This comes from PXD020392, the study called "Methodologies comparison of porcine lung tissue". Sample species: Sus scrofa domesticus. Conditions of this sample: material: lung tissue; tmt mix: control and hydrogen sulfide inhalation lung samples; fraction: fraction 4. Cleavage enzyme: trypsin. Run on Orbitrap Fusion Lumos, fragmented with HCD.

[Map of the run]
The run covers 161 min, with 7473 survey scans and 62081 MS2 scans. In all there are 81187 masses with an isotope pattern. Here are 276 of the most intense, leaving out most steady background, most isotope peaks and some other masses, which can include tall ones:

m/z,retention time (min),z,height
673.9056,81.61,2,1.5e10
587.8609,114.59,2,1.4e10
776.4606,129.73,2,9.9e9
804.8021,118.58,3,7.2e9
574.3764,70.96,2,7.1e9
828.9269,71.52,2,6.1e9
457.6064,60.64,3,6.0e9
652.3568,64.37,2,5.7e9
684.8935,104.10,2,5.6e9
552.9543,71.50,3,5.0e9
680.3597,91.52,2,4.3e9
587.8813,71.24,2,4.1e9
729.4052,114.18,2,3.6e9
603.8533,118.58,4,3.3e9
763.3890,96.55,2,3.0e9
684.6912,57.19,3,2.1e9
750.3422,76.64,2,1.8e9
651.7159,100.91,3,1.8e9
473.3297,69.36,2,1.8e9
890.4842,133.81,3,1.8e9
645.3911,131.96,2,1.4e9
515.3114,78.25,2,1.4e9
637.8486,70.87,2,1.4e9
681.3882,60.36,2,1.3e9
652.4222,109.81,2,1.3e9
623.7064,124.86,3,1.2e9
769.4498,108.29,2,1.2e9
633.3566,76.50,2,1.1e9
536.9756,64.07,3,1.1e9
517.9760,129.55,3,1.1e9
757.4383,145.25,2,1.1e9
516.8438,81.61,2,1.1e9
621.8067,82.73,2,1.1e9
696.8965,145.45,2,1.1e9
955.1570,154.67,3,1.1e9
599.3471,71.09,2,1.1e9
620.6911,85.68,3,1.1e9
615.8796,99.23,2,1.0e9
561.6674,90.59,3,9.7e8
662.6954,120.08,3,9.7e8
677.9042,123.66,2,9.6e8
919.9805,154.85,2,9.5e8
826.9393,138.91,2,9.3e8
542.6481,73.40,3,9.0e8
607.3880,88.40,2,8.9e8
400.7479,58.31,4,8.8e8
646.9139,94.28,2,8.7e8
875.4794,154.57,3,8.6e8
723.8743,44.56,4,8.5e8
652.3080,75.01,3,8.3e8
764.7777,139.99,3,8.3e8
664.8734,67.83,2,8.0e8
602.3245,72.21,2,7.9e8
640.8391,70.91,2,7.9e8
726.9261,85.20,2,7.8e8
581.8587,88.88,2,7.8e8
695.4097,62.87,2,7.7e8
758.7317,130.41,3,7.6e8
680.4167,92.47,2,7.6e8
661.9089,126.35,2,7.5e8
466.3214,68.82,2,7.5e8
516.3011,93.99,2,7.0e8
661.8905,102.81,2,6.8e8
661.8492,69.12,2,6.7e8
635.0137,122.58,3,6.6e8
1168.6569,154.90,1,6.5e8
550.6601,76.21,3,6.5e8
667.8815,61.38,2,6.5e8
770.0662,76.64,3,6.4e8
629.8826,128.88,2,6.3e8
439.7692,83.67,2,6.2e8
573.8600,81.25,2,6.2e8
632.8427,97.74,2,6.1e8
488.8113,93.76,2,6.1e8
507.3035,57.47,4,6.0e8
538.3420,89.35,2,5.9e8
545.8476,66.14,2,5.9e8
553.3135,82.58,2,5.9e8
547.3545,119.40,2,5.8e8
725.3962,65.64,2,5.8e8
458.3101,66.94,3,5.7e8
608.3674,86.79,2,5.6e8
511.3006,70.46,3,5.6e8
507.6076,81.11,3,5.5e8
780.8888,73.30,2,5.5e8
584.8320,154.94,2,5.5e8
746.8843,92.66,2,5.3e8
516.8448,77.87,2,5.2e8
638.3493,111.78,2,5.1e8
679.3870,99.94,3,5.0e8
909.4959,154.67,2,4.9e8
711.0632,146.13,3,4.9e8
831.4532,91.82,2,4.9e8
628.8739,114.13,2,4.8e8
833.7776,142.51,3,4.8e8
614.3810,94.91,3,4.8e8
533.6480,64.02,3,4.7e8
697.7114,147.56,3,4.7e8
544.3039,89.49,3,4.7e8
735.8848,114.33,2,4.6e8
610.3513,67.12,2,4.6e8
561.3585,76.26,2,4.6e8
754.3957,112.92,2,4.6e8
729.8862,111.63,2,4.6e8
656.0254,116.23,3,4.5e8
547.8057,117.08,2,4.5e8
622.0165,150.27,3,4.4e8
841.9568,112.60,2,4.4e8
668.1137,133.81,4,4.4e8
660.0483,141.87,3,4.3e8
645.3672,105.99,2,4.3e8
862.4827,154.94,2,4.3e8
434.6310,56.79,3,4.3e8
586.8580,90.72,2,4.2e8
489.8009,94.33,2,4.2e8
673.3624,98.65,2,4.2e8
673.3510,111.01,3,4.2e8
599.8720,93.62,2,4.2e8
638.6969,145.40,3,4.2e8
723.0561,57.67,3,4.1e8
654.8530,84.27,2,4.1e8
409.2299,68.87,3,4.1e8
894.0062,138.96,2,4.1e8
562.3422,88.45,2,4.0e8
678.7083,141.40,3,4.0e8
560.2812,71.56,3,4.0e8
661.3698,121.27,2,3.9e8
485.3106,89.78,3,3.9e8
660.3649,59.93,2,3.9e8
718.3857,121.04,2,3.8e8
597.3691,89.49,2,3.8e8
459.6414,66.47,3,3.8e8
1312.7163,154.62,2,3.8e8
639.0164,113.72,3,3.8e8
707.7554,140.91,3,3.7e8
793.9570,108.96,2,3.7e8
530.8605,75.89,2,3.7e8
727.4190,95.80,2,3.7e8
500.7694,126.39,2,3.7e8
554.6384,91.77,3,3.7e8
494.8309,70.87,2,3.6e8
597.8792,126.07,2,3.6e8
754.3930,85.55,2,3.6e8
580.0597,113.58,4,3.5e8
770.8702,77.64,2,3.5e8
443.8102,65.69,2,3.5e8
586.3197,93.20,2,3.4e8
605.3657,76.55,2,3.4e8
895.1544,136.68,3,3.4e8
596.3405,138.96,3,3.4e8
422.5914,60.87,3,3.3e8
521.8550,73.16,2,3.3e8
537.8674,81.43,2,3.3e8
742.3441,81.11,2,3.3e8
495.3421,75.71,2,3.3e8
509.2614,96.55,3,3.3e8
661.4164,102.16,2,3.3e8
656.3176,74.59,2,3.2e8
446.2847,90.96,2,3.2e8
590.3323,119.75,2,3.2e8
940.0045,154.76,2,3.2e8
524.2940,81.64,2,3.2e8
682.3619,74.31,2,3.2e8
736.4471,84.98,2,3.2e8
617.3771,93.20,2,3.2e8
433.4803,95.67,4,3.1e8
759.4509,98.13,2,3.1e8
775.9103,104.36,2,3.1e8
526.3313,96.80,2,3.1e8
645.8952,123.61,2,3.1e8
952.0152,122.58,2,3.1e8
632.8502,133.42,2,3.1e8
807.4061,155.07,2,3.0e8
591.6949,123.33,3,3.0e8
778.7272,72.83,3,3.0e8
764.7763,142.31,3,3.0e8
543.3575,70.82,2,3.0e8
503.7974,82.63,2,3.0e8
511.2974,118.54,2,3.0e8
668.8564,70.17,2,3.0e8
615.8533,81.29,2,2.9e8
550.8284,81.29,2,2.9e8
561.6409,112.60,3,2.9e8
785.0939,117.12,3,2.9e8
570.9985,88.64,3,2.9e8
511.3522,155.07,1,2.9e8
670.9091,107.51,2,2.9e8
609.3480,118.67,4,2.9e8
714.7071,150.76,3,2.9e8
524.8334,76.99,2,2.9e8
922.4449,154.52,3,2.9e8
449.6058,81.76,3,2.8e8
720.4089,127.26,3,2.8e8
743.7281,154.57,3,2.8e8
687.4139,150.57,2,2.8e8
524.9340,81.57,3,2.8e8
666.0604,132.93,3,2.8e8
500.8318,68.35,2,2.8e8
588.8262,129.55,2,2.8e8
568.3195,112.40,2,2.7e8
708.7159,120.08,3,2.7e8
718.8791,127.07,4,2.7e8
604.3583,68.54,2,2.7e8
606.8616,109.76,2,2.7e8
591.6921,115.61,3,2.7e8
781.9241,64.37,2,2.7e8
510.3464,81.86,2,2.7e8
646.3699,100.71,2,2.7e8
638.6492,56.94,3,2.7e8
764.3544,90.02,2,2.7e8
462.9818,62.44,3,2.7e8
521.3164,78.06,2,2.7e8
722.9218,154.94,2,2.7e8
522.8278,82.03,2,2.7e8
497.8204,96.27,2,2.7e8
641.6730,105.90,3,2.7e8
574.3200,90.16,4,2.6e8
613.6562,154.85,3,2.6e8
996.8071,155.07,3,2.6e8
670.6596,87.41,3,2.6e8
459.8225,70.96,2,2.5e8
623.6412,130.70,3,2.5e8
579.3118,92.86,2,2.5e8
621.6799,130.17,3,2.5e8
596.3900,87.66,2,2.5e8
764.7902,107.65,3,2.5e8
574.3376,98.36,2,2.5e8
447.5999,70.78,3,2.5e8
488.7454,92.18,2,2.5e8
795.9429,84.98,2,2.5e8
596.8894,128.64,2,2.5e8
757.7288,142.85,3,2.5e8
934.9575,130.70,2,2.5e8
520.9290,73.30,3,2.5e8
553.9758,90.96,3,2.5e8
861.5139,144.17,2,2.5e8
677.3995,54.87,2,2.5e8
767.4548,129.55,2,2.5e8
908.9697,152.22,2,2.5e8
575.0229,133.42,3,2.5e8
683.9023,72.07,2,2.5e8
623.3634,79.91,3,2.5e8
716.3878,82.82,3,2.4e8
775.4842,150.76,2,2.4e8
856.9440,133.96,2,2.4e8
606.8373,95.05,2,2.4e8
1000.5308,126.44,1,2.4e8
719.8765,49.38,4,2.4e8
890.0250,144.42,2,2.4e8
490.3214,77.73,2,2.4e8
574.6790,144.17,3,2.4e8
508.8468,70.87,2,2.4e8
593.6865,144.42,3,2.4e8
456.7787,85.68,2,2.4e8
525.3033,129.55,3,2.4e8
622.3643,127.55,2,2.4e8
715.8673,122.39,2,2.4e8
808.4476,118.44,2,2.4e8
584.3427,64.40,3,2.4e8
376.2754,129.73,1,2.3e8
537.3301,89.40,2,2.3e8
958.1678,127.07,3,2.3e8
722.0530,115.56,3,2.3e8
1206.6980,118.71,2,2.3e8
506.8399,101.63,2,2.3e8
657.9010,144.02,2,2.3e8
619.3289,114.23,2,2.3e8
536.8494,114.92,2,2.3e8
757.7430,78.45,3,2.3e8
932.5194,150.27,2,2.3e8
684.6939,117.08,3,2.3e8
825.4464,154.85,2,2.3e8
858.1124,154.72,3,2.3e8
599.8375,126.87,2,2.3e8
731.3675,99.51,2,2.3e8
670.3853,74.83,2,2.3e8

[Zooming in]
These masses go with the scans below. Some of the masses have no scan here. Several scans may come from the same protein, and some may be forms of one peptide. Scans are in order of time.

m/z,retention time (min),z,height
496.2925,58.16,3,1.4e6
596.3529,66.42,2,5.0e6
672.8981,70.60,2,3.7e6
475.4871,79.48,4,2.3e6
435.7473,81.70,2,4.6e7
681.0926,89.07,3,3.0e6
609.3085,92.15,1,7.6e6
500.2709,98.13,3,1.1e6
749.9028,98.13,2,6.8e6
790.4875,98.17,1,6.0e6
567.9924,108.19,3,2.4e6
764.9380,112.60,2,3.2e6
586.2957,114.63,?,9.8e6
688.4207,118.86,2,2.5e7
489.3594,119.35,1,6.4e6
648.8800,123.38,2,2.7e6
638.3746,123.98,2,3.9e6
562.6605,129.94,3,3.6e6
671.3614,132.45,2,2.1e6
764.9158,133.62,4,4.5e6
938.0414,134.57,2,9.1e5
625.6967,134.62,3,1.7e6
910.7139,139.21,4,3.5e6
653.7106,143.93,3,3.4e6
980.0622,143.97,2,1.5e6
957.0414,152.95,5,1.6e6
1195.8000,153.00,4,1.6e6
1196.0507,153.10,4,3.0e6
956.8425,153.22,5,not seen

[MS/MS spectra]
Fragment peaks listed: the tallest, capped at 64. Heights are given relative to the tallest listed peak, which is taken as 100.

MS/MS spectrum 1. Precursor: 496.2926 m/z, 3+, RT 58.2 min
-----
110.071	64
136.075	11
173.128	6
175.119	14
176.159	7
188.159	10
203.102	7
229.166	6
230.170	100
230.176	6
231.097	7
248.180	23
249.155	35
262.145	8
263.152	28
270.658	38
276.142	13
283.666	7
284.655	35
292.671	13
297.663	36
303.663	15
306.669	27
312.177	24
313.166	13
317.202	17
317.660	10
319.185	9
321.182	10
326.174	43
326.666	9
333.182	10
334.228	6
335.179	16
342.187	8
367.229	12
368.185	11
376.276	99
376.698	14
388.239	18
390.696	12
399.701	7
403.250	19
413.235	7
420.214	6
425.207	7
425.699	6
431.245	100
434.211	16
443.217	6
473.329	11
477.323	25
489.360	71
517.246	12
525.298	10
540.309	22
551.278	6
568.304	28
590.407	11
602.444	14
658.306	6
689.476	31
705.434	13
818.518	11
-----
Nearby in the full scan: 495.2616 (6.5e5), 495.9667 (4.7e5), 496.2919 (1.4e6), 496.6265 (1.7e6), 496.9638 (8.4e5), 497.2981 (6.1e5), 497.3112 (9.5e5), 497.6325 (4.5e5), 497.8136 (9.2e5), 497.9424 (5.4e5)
Explained peaks: 110.07 = imm H, 203.10 = internal-TE-CO, 230.17 = tag ion, 231.10 = internal-TE, 276.14 = b3-NH3++, 284.66 = b3++, 317.20 = b1, 326.17 = b4-H2O++, 326.67 = b4-NH3++, 335.18 = b4++, 376.28 = y1, 390.70 = b5-H2O++, 399.70 = b5++, 403.25 = a2, 413.24 = b2-H2O, 431.25 = b2, 434.21 = b6-H2O++, 443.22 = b6++, 489.36 = y2, 540.31 = a3, 551.28 = b3-NH3, 568.30 = b3, 602.44 = y3, 689.48 = y4, 818.52 = y5
Putative IDs:
  (tmt)-SNHTESILK(tmt) - 99%

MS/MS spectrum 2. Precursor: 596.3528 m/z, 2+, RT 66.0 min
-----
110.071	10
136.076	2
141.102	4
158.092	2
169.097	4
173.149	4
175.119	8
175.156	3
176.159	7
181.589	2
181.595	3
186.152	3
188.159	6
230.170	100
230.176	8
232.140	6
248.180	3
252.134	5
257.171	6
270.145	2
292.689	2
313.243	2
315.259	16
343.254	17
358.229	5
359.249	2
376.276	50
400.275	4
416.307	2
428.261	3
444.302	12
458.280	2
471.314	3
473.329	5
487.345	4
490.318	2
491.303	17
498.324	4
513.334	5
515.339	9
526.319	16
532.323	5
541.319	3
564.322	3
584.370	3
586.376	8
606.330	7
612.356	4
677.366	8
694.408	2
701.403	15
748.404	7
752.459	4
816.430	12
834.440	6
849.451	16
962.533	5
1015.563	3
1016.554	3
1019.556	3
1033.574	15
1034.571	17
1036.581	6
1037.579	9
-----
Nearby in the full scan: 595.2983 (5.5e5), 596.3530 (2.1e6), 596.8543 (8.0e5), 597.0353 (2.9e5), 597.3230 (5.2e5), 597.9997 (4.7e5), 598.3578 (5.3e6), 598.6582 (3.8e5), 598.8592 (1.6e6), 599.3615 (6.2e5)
Explained peaks: 230.17 = tag ion, 315.26 = a1, 343.25 = b1, 359.25 = y1-NH3, 376.28 = y1, 416.31 = a2, 444.30 = b2, 487.35 = a3, 491.30 = y2, 515.34 = b3, 586.38 = b4, 606.33 = y3, 677.37 = y4, 701.40 = b5, 748.40 = y5, 816.43 = b6, 849.45 = y6
Putative IDs:
  (tmt)-LTAADDK(tmt) - 99%

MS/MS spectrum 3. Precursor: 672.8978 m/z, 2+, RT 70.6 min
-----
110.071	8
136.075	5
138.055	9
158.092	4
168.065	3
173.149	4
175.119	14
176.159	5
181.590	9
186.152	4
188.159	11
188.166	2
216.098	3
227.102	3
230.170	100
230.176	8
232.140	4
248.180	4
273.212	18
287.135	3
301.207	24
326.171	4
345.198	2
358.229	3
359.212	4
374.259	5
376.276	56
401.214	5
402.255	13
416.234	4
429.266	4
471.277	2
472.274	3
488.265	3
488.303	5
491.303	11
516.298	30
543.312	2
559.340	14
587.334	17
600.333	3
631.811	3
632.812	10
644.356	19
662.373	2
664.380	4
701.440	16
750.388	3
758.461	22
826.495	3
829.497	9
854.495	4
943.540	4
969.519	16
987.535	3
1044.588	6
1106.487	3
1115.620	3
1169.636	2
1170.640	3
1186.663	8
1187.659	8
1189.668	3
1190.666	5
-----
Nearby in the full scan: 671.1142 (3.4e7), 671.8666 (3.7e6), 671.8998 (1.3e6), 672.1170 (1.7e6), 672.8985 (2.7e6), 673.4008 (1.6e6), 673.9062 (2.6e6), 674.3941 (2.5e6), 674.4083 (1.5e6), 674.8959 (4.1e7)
Explained peaks: 216.10 = internal-TN, 230.17 = tag ion, 273.21 = a1, 287.14 = internal-TNA, 301.21 = b1, 326.17 = internal-PLD, 374.26 = a2, 376.28 = y1, 402.26 = b2, 472.27 = y7++, 488.30 = a3, 491.30 = y2, 516.30 = b3, 559.34 = a4, 587.33 = b4, 644.36 = b5, 664.38 = p-NH3++, 701.44 = y4, 758.46 = y5, 826.50 = a7, 829.50 = y6, 854.50 = b7, 943.54 = y7, 969.52 = b8, 1044.59 = y8
Putative IDs:
  (tmt)-ATNAGPLDK(tmt) - 99%

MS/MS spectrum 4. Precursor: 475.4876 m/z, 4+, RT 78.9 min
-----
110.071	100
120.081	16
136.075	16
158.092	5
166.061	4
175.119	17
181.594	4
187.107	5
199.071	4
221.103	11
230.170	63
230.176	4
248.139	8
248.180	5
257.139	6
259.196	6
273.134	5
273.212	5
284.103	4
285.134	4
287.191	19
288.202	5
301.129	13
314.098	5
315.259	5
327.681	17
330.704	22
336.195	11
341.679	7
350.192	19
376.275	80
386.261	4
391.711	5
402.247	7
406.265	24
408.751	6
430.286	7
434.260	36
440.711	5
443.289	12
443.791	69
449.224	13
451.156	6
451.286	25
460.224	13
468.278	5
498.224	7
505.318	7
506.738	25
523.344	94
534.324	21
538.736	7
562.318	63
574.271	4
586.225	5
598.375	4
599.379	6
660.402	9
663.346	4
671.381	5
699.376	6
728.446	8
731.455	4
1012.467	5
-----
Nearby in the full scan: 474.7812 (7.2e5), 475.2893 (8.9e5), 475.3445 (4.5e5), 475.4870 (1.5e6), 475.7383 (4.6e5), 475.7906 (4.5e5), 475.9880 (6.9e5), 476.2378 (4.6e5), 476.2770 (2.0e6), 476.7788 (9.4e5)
Explained peaks: 110.07 = imm H, 120.08 = imm F, 136.08 = imm Y, 230.17 = tag ion, 257.14 = internal-HF-CO, 259.20 = a1, 273.13 = internal-YH-CO, 285.13 = internal-HF, 287.19 = b1, 301.13 = internal-YH, 330.70 = y3++, 341.68 = b4-NH3++, 350.19 = b4++, 376.28 = y1, 406.27 = a2, 434.26 = b2, 523.34 = y2, 534.32 = a3, 538.74 = b7++, 562.32 = b3, 660.40 = y3, 671.38 = a4, 699.38 = b4, 1012.47 = b7-CH4SO
Putative IDs:
  (tmt)-GFQHM(ox)DDYHFK(tmt) - 99%

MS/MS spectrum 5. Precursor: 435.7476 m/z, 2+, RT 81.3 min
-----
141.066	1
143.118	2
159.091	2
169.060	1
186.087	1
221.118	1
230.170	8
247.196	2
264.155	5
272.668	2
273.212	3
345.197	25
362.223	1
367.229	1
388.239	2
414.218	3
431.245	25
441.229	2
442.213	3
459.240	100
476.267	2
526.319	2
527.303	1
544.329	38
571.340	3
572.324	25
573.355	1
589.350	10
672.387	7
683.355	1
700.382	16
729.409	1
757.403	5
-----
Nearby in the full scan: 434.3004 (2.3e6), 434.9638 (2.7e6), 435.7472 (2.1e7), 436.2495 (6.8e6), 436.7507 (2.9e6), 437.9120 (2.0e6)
Explained peaks: no ion series assigned
Putative IDs: no confident match

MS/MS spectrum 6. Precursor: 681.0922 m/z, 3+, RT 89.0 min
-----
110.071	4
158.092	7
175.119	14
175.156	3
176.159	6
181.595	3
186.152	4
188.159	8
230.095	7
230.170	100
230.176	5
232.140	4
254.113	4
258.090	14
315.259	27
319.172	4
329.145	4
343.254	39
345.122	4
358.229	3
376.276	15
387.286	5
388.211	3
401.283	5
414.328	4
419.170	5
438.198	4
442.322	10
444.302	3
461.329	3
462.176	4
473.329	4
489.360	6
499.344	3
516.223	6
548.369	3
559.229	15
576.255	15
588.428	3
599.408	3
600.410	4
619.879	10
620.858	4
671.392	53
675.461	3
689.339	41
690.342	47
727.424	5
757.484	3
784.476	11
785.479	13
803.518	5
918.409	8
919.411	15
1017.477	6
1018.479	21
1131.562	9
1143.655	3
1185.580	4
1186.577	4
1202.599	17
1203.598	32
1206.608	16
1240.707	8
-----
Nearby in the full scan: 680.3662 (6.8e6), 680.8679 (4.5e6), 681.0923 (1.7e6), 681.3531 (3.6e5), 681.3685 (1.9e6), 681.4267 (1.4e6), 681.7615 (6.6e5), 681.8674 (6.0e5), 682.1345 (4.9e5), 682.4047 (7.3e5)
Explained peaks: 230.17 = tag ion, 315.26 = a1, 343.25 = b1, 376.28 = y1, 401.28 = b3++, 444.30 = b2, 489.36 = y2, 588.43 = y3, 619.88 = b7++, 620.86 = y9++, 675.46 = y4, 727.42 = b9++, 803.52 = y5, 1143.66 = y8, 1240.71 = y9
Putative IDs:
  (tmt)-ITK(tmt)PPQDQSVIK(tmt) - 99%
Likely interfering peptide: (tmt)-LVGGDIPC(cam)SGR (2+, m/z 680.37): 175.12 = y1, 232.14 = y2, 319.17 = y3, 442.32 = b2, 499.34 = b3, 576.26 = y5, 671.39 = b5, 689.34 = y6, 784.48 = b6, 918.41 = y9, 1017.48 = y10

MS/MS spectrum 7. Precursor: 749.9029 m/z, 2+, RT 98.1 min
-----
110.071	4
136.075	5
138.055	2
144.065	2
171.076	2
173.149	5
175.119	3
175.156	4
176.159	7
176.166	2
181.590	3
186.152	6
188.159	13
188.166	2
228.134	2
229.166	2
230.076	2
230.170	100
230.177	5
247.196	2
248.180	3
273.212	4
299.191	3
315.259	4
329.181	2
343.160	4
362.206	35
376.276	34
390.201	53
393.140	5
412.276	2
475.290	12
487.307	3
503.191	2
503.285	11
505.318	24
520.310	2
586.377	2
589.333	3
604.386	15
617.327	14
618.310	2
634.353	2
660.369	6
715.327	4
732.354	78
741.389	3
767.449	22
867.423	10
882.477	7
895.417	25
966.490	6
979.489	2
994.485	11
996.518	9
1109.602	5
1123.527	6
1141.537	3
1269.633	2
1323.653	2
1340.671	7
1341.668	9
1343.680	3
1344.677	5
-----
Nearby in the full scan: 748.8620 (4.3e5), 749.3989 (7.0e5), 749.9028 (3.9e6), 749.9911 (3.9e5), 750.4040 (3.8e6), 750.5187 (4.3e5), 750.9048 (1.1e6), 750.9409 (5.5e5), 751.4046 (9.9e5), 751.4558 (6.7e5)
Explained peaks: 136.08 = imm Y, 228.13 = internal-IN, 230.08 = internal-ND, 230.17 = tag ion, 343.16 = internal-IND, 362.21 = a1, 376.28 = y1, 390.20 = b1, 393.14 = internal-NDY, 475.29 = a2, 487.31 = y2-H2O, 503.29 = b2, 505.32 = y2, 586.38 = y3-H2O, 589.33 = a3, 604.39 = y3, 617.33 = b3, 715.33 = b4-NH3, 732.35 = b4, 741.39 = p-NH3++, 767.45 = y4, 867.42 = a5, 882.48 = y5, 895.42 = b5, 966.49 = a6, 979.49 = y6-NH3, 994.49 = b6, 996.52 = y6, 1109.60 = y7, 1123.53 = b7
Putative IDs:
  (tmt)-C(cam)INDYVEK(tmt) - 99%

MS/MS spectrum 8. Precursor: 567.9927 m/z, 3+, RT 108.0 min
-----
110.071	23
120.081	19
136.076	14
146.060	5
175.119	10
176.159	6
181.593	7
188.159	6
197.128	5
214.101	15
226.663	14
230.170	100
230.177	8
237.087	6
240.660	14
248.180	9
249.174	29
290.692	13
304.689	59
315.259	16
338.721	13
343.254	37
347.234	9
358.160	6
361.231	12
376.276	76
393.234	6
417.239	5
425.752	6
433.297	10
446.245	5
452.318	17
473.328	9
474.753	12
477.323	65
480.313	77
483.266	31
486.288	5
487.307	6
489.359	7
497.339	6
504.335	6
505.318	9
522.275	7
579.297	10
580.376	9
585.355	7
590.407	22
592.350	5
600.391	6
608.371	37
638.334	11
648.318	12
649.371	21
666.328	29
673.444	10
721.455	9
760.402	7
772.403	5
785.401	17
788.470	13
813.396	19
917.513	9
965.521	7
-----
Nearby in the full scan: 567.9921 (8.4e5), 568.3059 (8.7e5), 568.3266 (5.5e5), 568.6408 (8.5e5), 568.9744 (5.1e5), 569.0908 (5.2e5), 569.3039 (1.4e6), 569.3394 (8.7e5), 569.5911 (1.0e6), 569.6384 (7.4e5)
Explained peaks: 110.07 = imm H, 230.17 = tag ion, 240.66 = b2++, 304.69 = b3++, 315.26 = a1, 343.25 = b1, 358.16 = internal-LED, 361.23 = b4++, 376.28 = y1, 417.24 = b5-NH3++, 425.75 = b5++, 452.32 = a2, 474.75 = b6-NH3++, 477.32 = y2, 480.31 = b2, 483.27 = b6++, 580.38 = a3, 590.41 = y3, 608.37 = b3, 673.44 = y4-CH4SO, 721.46 = b4, 788.47 = y5-CH4SO, 917.51 = y6-CH4SO, 965.52 = b6
Putative IDs:
  (tmt)-LHQLEDM(ox)LTK(tmt) - 99%

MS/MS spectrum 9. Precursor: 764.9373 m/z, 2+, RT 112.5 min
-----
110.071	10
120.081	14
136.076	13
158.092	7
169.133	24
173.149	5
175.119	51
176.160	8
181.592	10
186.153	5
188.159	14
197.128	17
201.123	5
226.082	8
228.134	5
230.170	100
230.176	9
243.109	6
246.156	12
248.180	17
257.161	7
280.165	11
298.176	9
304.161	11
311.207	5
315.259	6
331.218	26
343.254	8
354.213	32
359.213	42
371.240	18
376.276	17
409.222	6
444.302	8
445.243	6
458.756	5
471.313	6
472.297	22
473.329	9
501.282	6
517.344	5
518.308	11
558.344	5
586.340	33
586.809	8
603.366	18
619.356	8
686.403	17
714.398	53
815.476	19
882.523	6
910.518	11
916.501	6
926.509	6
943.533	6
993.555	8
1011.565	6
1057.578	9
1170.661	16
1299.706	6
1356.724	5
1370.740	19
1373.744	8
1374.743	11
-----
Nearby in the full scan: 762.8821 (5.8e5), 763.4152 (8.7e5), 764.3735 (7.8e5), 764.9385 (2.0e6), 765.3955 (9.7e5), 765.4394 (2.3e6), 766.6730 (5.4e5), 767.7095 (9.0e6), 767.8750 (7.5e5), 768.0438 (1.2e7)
Explained peaks: 120.08 = imm F, 158.09 = y1-NH3, 169.13 = internal-PV-CO, 175.12 = y1, 197.13 = internal-PV, 201.12 = internal-VT, 228.13 = internal-LN, 230.17 = tag ion, 243.11 = internal-NQ, 257.16 = y2-NH3, 280.17 = internal-PVT-H2O, 298.18 = internal-PVT, 331.22 = a1, 354.21 = y3-NH3, 359.21 = b1, 371.24 = y3, 444.30 = a2, 445.24 = internal-PVTF, 472.30 = b2, 501.28 = y4-NH3, 518.31 = y4, 558.34 = a3, 586.34 = b3, 619.36 = y5, 686.40 = a4, 714.40 = b4, 815.48 = y7, 882.52 = a6, 910.52 = b6, 926.51 = y8-NH3, 943.53 = y8, 993.56 = b7-H2O, 1011.57 = b7, 1057.58 = y9, 1170.66 = y10
Putative IDs:
  (tmt)-ELNQPVTFPVR - 99%

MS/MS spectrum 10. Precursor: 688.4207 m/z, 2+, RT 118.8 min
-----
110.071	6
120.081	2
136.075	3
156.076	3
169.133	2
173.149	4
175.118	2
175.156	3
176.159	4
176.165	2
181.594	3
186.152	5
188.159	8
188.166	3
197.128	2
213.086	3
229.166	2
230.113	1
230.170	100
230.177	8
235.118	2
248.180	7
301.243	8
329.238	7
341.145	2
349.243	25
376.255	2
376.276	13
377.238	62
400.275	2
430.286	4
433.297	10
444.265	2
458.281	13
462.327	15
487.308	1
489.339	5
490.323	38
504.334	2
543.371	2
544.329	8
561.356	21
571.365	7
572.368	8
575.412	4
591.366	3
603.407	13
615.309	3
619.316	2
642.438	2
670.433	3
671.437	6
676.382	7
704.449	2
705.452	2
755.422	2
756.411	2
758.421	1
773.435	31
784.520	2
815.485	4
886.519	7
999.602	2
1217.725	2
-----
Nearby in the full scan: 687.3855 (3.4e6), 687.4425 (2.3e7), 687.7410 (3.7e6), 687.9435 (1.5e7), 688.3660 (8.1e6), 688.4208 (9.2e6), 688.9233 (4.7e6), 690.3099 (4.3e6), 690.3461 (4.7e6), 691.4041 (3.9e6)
Explained peaks: 120.08 = imm F, 213.09 = internal-PD, 230.17 = tag ion, 341.15 = internal-PDQ, 349.24 = a1, 376.28 = y1, 377.24 = b1, 433.30 = y2, 462.33 = a2, 490.32 = b2, 544.33 = y3-NH3, 561.36 = y3, 575.41 = a3, 603.41 = b3, 676.38 = y4, 755.42 = y5-H2O, 756.41 = y5-NH3, 773.44 = y5, 815.49 = b5, 886.52 = y6, 999.60 = y7
Putative IDs:
  (tmt)-FILPDQGK(tmt) - 99%

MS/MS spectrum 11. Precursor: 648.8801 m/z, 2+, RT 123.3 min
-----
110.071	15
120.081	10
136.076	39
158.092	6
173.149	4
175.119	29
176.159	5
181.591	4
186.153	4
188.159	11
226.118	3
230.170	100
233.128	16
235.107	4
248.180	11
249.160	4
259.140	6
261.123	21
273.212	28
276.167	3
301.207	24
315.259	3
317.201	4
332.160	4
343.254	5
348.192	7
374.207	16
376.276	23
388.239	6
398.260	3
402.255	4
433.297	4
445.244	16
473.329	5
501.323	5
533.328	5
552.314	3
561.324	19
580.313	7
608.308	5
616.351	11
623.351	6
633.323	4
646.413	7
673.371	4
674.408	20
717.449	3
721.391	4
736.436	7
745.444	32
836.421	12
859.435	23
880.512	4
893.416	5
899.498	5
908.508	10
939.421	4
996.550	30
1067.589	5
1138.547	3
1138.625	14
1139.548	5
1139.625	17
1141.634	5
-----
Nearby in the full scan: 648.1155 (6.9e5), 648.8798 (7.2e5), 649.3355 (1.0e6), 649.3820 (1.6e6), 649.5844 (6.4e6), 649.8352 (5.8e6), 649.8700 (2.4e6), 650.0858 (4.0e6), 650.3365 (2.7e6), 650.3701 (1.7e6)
Explained peaks: 136.08 = imm Y, 158.09 = y1-NH3, 175.12 = y1, 230.17 = tag ion, 259.14 = y2-NH3, 273.21 = a1, 276.17 = y2, 301.21 = b1, 348.19 = internal-YIA, 374.21 = internal-PYI, 398.26 = b2, 445.24 = internal-PYIA, 533.33 = a3, 552.31 = y4, 561.32 = b3, 608.31 = internal-PYIAY, 623.35 = y5, 646.41 = a4, 674.41 = b4, 717.45 = a5, 721.39 = internal-PYIAYL, 736.44 = y6, 745.44 = b5, 880.51 = a6, 899.50 = y7, 908.51 = b6, 996.55 = y8
Putative IDs:
  (tmt)-APYIAYLTR - 99%

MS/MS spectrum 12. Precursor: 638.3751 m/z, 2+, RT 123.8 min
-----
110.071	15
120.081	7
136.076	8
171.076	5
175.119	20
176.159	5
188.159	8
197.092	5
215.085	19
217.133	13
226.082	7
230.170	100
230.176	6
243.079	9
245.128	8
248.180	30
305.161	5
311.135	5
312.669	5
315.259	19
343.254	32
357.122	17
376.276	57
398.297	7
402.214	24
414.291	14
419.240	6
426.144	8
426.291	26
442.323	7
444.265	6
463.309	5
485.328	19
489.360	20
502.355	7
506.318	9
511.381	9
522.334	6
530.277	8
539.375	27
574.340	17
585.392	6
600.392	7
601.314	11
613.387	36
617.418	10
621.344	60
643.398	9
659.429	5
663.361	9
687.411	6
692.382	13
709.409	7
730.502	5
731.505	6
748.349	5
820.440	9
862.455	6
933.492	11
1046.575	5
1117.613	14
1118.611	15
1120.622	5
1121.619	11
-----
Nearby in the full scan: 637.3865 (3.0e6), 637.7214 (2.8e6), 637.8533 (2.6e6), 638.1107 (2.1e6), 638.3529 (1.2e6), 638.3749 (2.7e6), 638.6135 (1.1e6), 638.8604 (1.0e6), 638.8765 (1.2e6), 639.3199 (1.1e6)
Explained peaks: 120.08 = imm F, 175.12 = y1, 230.17 = tag ion, 305.16 = y2-NH3, 315.26 = a1, 343.25 = b1, 402.21 = y3-NH3, 414.29 = b2, 419.24 = y3, 485.33 = b3, 585.39 = a4, 613.39 = b4, 663.36 = y5, 862.46 = y7, 933.49 = y8
Putative IDs:
  (tmt)-LAAQPFPFR - 99%

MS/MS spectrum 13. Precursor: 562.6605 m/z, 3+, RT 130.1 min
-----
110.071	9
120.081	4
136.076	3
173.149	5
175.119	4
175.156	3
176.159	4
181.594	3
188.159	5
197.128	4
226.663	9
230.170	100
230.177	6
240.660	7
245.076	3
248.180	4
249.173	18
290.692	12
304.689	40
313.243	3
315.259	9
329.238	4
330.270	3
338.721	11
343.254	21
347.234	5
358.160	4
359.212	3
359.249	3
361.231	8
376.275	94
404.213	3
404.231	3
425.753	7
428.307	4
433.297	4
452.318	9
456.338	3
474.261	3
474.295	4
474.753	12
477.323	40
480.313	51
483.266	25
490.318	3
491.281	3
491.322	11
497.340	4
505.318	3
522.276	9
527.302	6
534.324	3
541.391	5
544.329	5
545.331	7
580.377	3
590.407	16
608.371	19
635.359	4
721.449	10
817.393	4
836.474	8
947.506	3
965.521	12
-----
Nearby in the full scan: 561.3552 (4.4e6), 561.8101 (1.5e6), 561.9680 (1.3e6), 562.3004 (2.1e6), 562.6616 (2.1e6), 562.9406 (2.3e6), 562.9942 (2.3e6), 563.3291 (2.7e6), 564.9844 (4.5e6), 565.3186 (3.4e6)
Compared with scan 8, this peptide measures about 16.00 Da lighter. Recurring here: scan 8's b4, b4++, b5++, b6, b6++, y1, y2 and y3.
Explained peaks: 110.07 = imm H, 230.17 = tag ion, 240.66 = b2++, 245.08 = internal-ED, 304.69 = b3++, 315.26 = a1, 343.25 = b1, 358.16 = internal-LED, 359.25 = y1-NH3, 361.23 = b4++, 376.28 = y1, 425.75 = b5++, 452.32 = a2, 474.26 = b6-H2O++, 474.75 = b6-NH3++, 477.32 = y2, 480.31 = b2, 483.27 = b6++, 580.38 = a3, 590.41 = y3, 608.37 = b3, 721.45 = b4, 836.47 = y5, 947.51 = b6-H2O, 965.52 = b6
Putative IDs:
  (tmt)-LHQLEDMLTK(tmt) - 99%

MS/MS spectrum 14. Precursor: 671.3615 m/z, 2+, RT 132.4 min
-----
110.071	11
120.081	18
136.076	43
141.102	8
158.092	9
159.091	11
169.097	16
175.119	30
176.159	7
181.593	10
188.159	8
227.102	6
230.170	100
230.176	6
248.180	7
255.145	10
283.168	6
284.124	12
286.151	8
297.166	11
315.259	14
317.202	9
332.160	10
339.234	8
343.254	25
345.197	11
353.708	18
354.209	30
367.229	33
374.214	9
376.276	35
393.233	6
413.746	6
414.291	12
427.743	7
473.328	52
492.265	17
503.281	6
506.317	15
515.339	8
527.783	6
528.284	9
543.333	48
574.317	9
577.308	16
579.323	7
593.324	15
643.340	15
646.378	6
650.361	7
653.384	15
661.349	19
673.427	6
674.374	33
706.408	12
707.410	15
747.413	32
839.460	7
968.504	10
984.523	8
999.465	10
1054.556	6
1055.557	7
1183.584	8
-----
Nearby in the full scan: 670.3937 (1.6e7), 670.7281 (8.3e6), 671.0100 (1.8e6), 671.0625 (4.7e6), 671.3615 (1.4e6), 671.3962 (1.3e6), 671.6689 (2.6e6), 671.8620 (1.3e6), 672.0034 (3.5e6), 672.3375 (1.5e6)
Explained peaks: 120.08 = imm F, 136.08 = imm Y, 158.09 = y1-NH3, 159.09 = imm W, 175.12 = y1, 230.17 = tag ion, 286.15 = y2-NH3, 315.26 = a1, 343.25 = b1, 374.21 = y3, 506.32 = b2, 653.38 = b3, 839.46 = b4, 968.50 = b5, 999.47 = y7
Putative IDs:
  (tmt)-IYFWEAQR - 99%
Likely interfering peptide: (tmt)-LAEMPADSGYPAYLGAR (3+, m/z 671.01): 414.29 = b2, 543.33 = b3, 579.32 = y5, 650.36 = y6, 674.37 = b4, 747.41 = y7

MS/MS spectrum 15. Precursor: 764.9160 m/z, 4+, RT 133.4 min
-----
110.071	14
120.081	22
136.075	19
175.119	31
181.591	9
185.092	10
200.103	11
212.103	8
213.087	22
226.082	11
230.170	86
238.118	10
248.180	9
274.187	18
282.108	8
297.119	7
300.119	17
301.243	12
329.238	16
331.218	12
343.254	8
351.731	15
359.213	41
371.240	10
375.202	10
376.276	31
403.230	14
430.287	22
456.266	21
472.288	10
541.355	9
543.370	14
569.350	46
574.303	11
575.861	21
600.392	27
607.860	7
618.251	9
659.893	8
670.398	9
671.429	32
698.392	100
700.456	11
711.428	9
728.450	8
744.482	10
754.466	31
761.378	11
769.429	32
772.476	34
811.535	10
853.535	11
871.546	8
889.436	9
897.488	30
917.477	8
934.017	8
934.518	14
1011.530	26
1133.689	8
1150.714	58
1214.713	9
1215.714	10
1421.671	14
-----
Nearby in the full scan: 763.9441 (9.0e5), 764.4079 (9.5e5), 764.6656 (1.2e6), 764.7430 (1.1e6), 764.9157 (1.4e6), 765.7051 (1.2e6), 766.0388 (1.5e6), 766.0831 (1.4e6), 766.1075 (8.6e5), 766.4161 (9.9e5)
Explained peaks: no ion series assigned
Putative IDs: unknown
Some peaks fit a peptide that may have been co-isolated: (tmt)-EPLEAQNIPDSFGNVPLEM(ox)K(tmt)PVR (4+, m/z 764.42): 175.12 = y1, 274.19 = y2, 371.24 = y3, 456.27 = b2, 569.35 = b3, 698.39 = b4, 769.43 = b5, 897.49 = b6, 1011.53 = b7, 1214.71 = y8

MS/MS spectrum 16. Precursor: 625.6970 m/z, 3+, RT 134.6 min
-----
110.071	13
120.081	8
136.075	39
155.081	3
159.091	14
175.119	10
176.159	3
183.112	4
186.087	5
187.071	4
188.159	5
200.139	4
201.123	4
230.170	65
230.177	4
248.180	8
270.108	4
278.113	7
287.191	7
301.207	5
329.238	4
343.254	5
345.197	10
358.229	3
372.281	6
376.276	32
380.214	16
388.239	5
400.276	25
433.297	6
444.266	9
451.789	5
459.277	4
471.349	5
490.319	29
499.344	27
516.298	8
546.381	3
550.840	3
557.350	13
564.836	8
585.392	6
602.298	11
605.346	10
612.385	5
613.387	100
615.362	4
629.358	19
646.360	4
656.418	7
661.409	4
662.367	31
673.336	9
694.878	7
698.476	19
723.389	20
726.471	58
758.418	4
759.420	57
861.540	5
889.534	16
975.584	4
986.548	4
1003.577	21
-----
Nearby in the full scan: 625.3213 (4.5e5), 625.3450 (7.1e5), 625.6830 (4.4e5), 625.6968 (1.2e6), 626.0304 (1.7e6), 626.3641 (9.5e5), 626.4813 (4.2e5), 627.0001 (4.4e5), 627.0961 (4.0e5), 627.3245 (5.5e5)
Explained peaks: 136.08 = imm Y, 155.08 = internal-PG, 230.17 = tag ion, 270.11 = internal-PGD, 278.11 = internal-YN, 287.19 = b1, 372.28 = a2, 376.28 = y1, 380.21 = y5++, 400.28 = b2, 471.35 = a3, 490.32 = y2, 499.34 = b3, 585.39 = a4, 605.35 = y3, 613.39 = b4, 662.37 = y4, 698.48 = a5, 726.47 = b5, 759.42 = y5, 861.54 = a6, 889.53 = b6, 975.58 = a7, 986.55 = y7, 1003.58 = b7
Putative IDs:
  (tmt)-GLVNLYNLPGDNK(tmt) - 99%

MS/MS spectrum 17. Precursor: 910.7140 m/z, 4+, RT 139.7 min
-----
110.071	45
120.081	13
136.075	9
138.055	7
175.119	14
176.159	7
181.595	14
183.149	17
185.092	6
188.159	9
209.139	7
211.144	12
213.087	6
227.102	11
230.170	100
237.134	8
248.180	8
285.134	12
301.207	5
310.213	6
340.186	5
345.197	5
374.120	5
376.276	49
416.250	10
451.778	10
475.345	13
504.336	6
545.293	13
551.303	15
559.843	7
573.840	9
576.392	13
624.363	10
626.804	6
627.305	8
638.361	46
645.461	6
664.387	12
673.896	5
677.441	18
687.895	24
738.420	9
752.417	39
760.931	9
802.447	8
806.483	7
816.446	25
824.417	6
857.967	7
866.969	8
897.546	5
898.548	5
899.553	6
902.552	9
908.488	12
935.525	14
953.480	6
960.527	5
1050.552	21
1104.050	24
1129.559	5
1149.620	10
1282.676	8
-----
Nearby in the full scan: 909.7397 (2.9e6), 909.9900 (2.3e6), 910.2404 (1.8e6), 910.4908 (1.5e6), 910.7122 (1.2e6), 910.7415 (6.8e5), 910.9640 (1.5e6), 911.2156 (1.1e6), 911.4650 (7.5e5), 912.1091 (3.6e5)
Explained peaks: 110.07 = imm H, 120.08 = imm F, 209.14 = internal-HV-CO, 230.17 = tag ion, 237.13 = internal-HV, 285.13 = internal-FH, 374.12 = internal-EED, 376.28 = y1, 416.25 = b1, 451.78 = b3++, 475.35 = y2, 545.29 = b2, 573.84 = b5++, 576.39 = y3, 638.36 = b6++, 677.44 = y4, 687.90 = b7++, 752.42 = b8++, 806.48 = y5, 816.45 = b9++, 857.97 = b10-H2O++, 866.97 = b10++, 902.55 = b3, 908.49 = b11-H2O++, 935.53 = y6, 1050.55 = y7, 1104.05 = b14++, 1149.62 = y8
Putative IDs:
  (tmt)-WEK(tmt)PFEVEQTTEEDFHVDEETTVK(tmt) - 99%
Likely interfering peptide: (tmt)-YASIC(cam)QQNGIVPIVEPEILPDGDHDLK(tmt)R (4+, m/z 909.49): 175.12 = y1, 551.30 = b3, 645.46 = y3, 664.39 = b4, 824.42 = b5, 897.55 = y5

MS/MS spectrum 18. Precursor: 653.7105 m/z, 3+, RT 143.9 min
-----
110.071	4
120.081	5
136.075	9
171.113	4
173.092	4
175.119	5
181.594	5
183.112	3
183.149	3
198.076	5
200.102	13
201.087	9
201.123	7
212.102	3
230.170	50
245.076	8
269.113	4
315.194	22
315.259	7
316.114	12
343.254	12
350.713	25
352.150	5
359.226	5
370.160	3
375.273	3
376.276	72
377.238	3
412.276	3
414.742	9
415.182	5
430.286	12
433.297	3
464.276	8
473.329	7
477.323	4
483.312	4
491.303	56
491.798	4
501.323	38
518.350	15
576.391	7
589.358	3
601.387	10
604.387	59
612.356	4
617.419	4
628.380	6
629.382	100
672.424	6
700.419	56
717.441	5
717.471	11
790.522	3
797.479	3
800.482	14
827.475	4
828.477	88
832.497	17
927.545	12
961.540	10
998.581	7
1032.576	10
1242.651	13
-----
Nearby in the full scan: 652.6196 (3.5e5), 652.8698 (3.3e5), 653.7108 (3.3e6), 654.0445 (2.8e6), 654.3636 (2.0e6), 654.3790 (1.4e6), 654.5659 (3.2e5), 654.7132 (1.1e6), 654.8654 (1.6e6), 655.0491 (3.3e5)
Explained peaks: 171.11 = internal-VA, 173.09 = internal-AE-CO, 200.10 = internal-AQ, 201.09 = internal-AE, 230.17 = tag ion, 245.08 = internal-ED, 315.26 = a1, 316.11 = internal-AED, 343.25 = b1, 376.28 = y1, 412.28 = b2-H2O, 415.18 = internal-VAED, 430.29 = b2, 473.33 = a3, 483.31 = b3-H2O, 491.30 = y2, 501.32 = b3, 601.39 = a4, 604.39 = y3, 612.36 = b4-NH3, 629.38 = b4, 672.42 = a5, 700.42 = b5, 717.47 = y4, 800.48 = a6, 828.48 = b6, 832.50 = y5, 927.55 = b7, 961.54 = y6, 998.58 = b8, 1032.58 = y7, 1242.65 = b10
Putative IDs:
  (tmt)-LSAQAQVAEDILDK(tmt) - 99%

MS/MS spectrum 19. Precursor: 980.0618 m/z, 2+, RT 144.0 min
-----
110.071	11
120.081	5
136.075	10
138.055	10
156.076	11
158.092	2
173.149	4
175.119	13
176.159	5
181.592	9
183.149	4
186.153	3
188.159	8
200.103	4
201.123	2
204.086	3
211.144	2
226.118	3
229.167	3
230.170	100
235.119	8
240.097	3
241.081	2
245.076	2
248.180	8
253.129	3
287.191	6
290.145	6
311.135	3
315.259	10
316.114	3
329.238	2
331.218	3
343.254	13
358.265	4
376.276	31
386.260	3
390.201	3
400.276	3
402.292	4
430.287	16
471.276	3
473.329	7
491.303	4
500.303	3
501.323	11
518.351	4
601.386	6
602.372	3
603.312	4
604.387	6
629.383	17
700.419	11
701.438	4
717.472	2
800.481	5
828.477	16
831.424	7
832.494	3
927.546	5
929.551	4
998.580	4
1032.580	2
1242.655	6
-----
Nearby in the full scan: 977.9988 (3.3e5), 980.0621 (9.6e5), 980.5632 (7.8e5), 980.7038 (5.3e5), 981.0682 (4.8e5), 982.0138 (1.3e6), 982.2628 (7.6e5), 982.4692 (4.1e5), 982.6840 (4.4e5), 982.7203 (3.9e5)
Same neutral mass as scan 18, in a different charge state and at about the same time. Shared peaks include that scan's b8, b10, y1, y2, y3, y4, y5 and y7.
Explained peaks: 230.17 = tag ion, 315.26 = a1, 316.11 = internal-AED, 343.25 = b1, 358.27 = y1-H2O, 376.28 = y1, 402.29 = a2, 430.29 = b2, 473.33 = a3, 491.30 = y2, 501.32 = b3, 601.39 = a4, 604.39 = y3, 629.38 = b4, 700.42 = b5, 717.47 = y4, 800.48 = a6, 828.48 = b6, 832.49 = y5, 927.55 = b7, 998.58 = b8, 1032.58 = y7, 1242.66 = b10
Putative IDs:
  (tmt)-LSAQAQVAEDILDK(tmt) - 99%

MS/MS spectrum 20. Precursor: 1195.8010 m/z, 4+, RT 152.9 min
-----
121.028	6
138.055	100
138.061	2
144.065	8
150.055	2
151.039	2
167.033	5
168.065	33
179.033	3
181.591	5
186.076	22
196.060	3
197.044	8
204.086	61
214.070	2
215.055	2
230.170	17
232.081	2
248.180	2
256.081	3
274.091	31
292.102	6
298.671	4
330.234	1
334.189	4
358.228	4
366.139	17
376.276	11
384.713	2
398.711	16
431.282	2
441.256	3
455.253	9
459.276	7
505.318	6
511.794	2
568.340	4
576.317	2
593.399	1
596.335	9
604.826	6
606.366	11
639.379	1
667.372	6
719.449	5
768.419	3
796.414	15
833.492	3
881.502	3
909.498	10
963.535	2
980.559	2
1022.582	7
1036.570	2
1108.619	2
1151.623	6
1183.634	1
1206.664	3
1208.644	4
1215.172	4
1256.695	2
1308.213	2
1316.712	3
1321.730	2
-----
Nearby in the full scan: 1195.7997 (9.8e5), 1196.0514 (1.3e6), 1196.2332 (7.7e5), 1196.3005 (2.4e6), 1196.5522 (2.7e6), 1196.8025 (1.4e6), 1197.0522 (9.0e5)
Explained peaks: 138.06 = HexNAc fragment oxonium, 144.07 = HexNAc fragment oxonium, 168.07 = HexNAc-2H2O oxonium, 186.08 = HexNAc-H2O oxonium, 204.09 = HexNAc oxonium, 230.17 = tag ion, 298.67 = b4++, 330.23 = a2, 334.19 = b5++, 358.23 = b2, 366.14 = HexHexNAc oxonium, 376.28 = y1, 398.71 = b6++, 431.28 = a3, 455.25 = b7++, 459.28 = b3, 505.32 = y2, 511.79 = b8++, 568.34 = a4, 576.32 = b9++, 596.34 = b4, 604.83 = b10++, 606.37 = y3, 639.38 = a5, 667.37 = b5, 719.45 = y4, 768.42 = a6, 796.41 = b6, 833.49 = y5, 881.50 = a7, 909.50 = b7, 963.54 = y6-NH3, 980.56 = y6, 1022.58 = b8, 1036.57 = y16++, 1108.62 = y7, 1151.62 = b9, 1208.64 = b10, 1215.17 = Y0++, 1316.71 = Y1++, 1321.73 = b11
Putative IDs:
  (tmt)-GATHAEILEGLQFNLTEK(tmt), glycosylated (about 2351 Da of glycan, composition uncertain) - 90%

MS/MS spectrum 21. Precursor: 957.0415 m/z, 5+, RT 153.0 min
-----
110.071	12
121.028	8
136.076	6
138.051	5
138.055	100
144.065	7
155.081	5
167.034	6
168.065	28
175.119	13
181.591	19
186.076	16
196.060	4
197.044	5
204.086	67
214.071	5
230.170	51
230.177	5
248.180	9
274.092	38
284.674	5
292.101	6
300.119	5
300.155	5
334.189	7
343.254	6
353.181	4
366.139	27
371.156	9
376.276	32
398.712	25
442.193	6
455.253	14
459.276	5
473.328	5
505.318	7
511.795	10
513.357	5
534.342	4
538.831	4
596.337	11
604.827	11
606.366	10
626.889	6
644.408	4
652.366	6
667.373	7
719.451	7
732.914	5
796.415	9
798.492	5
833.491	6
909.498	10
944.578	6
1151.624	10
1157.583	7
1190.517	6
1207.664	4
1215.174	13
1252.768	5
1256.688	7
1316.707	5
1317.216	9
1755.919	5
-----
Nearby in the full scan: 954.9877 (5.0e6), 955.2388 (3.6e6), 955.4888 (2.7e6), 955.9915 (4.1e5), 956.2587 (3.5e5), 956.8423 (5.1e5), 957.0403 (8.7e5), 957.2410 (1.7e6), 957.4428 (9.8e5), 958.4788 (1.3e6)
Explained peaks: 110.07 = imm H, 138.06 = HexNAc fragment oxonium, 144.07 = HexNAc fragment oxonium, 168.07 = HexNAc-2H2O oxonium, 186.08 = HexNAc-H2O oxonium, 204.09 = HexNAc oxonium, 230.17 = tag ion, 274.09 = NeuAc-H2O oxonium, 292.10 = NeuAc oxonium, 300.16 = internal-LEG, 334.19 = b5++, 366.14 = HexHexNAc oxonium, 376.28 = y1, 398.71 = b6++, 455.25 = b7++, 459.28 = b3, 505.32 = y2, 511.80 = b8++, 596.34 = b4, 604.83 = b10++, 606.37 = y3, 652.37 = b11-H2O++, 667.37 = b5, 719.45 = y4, 796.42 = b6, 833.49 = y5, 909.50 = b7, 1151.62 = b9, 1215.17 = Y0++, 1316.71 = Y1++, 1317.22 = Y1++ isotope
Putative IDs:
  (tmt)-GATHAEILEGLQFNLTEK(tmt) with an N-glycan of about 2352 Da, composition not settled - 90%

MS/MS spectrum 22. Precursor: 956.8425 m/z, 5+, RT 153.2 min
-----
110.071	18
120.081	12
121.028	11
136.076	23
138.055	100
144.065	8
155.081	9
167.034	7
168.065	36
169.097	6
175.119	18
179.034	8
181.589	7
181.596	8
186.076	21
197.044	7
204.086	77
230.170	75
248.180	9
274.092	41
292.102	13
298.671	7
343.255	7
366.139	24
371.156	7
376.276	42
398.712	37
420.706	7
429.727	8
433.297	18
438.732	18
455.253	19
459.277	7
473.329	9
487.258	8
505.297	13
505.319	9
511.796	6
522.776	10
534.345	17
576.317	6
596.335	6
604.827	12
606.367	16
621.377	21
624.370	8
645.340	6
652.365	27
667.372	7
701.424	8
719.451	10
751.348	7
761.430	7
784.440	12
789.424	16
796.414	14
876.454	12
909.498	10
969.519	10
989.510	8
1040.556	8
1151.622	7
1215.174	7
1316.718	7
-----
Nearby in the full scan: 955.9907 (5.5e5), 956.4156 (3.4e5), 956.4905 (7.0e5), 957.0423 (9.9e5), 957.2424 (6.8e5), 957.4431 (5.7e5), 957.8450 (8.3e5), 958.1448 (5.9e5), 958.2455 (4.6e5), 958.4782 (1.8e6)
Explained peaks: 110.07 = imm H, 120.08 = imm F, 138.06 = HexNAc fragment oxonium, 144.07 = HexNAc fragment oxonium, 168.07 = HexNAc-2H2O oxonium, 186.08 = HexNAc-H2O oxonium, 204.09 = HexNAc oxonium, 230.17 = tag ion, 298.67 = b4++, 366.14 = HexHexNAc oxonium, 376.28 = y1, 398.71 = b6++, 455.25 = b7++, 459.28 = b3, 505.32 = y2, 511.80 = b8++, 576.32 = b9++, 596.34 = b4, 604.83 = b10++, 606.37 = y3, 652.37 = b11-H2O++, 667.37 = b5, 719.45 = y4, 796.41 = b6, 909.50 = b7, 1151.62 = b9, 1215.17 = Y0++, 1316.72 = Y1++
Putative IDs:
  (tmt)-GATHAEILEGLQFNLTEK(tmt) with an N-glycan of about 2351 Da, composition not settled - 90%

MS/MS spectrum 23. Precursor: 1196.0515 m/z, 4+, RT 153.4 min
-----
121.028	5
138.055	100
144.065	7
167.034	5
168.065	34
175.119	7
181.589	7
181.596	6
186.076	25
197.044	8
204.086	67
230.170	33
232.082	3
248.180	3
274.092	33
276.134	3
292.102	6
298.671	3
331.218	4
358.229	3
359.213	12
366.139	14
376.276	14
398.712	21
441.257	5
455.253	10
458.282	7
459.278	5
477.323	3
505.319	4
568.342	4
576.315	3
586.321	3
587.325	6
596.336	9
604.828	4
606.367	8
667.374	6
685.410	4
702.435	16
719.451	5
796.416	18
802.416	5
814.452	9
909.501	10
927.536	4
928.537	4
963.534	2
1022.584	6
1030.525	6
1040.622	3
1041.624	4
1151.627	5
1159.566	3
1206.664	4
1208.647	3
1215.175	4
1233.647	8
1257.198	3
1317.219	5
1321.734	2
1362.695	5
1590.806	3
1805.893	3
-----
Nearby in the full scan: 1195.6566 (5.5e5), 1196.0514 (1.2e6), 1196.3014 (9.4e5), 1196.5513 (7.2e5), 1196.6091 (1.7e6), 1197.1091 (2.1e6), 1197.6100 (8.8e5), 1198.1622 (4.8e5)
Explained peaks: no ion series assigned
Putative IDs: none found

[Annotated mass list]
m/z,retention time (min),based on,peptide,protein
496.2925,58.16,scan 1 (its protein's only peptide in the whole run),(tmt)-SNHTESILK(tmt),CRYBG1 (rests on one peptide)
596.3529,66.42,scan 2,(tmt)-LTAADDK(tmt),GAPVD1
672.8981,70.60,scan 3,(tmt)-ATNAGPLDK(tmt),MED1
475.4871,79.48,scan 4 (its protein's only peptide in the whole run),(tmt)-GFQHM(ox)DDYHFK(tmt),Gamma-interferon-inducible protein 16 isoform 1 (A0A286ZSP8) (rests on one peptide)
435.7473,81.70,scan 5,unlabelled,-
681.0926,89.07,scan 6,(tmt)-ITK(tmt)PPQDQSVIK(tmt),Protein sidekick-2 (A0A8D2A7X2)
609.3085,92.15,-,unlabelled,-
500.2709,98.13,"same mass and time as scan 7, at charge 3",(tmt)-C(cam)INDYVEK(tmt),SERPINA1
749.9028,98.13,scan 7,(tmt)-C(cam)INDYVEK(tmt),SERPINA1
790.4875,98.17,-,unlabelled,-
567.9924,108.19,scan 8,(tmt)-LHQLEDM(ox)LTK(tmt),SERPINA1
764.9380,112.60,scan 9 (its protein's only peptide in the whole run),(tmt)-ELNQPVTFPVR,FAM151B (rests on one peptide)
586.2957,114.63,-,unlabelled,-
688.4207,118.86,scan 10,(tmt)-FILPDQGK(tmt),SERPINA1
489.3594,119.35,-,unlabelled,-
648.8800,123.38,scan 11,(tmt)-APYIAYLTR,GAPVD1
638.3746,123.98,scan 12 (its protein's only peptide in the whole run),(tmt)-LAAQPFPFR,TRPM8 channel-associated factor 2 isoform X1 (A0A287ABA9) (rests on one peptide)
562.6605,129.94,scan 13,(tmt)-LHQLEDMLTK(tmt),SERPINA1
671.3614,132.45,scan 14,(tmt)-IYFWEAQR,Protein sidekick-2 (A0A8D2A7X2)
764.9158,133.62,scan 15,unlabelled,-
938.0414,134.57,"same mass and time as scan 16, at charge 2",(tmt)-GLVNLYNLPGDNK(tmt),MED1
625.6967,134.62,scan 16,(tmt)-GLVNLYNLPGDNK(tmt),MED1
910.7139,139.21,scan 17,(tmt)-WEK(tmt)PFEVEQTTEEDFHVDEETTVK(tmt),SERPINA1
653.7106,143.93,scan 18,(tmt)-LSAQAQVAEDILDK(tmt),GAPVD1
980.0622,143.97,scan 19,(tmt)-LSAQAQVAEDILDK(tmt),GAPVD1
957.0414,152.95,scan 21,(tmt)-GATHAEILEGLQFNLTEK(tmt) carrying about 2352 Da of N-glycan of unsettled composition,SERPINA1
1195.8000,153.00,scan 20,(tmt)-GATHAEILEGLQFNLTEK(tmt) carrying about 2351 Da of N-glycan of unsettled composition,SERPINA1
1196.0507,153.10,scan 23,unlabelled,-
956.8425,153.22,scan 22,"(tmt)-GATHAEILEGLQFNLTEK(tmt) with an N-glycan of about 2351 Da, composition not settled",SERPINA1

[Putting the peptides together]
- Scans 2, 11, 18 and 19: 3 peptides of GTPase-activating protein and VPS9 domain-containing protein 1 (GAPVD1, A0A4X1UCK7). These scans cover residues 1049-1062, 1224-1232 and 1288-1294 of its 1491 residues.
- Scans 3 and 16: 2 peptides of Mediator of RNA polymerase II transcription subunit 1 (MED1, A0A8D1BRE9). These scans cover residues 156-168 and 194-202 of its 1579 residues.
- Scans 6 and 14: 2 peptides of Protein sidekick-2 (A0A8D2A7X2). These scans cover residues 498-509 and 1661-1668 of its 2172 residues.
- Scans 7, 8, 10, 13, 17, 20, 21 and 22: 5 peptides of Alpha-1-antitrypsin (SERPINA1, P50447). These scans cover residues 97-114, 183-190, 221-244 and 279-296 of its 421 residues.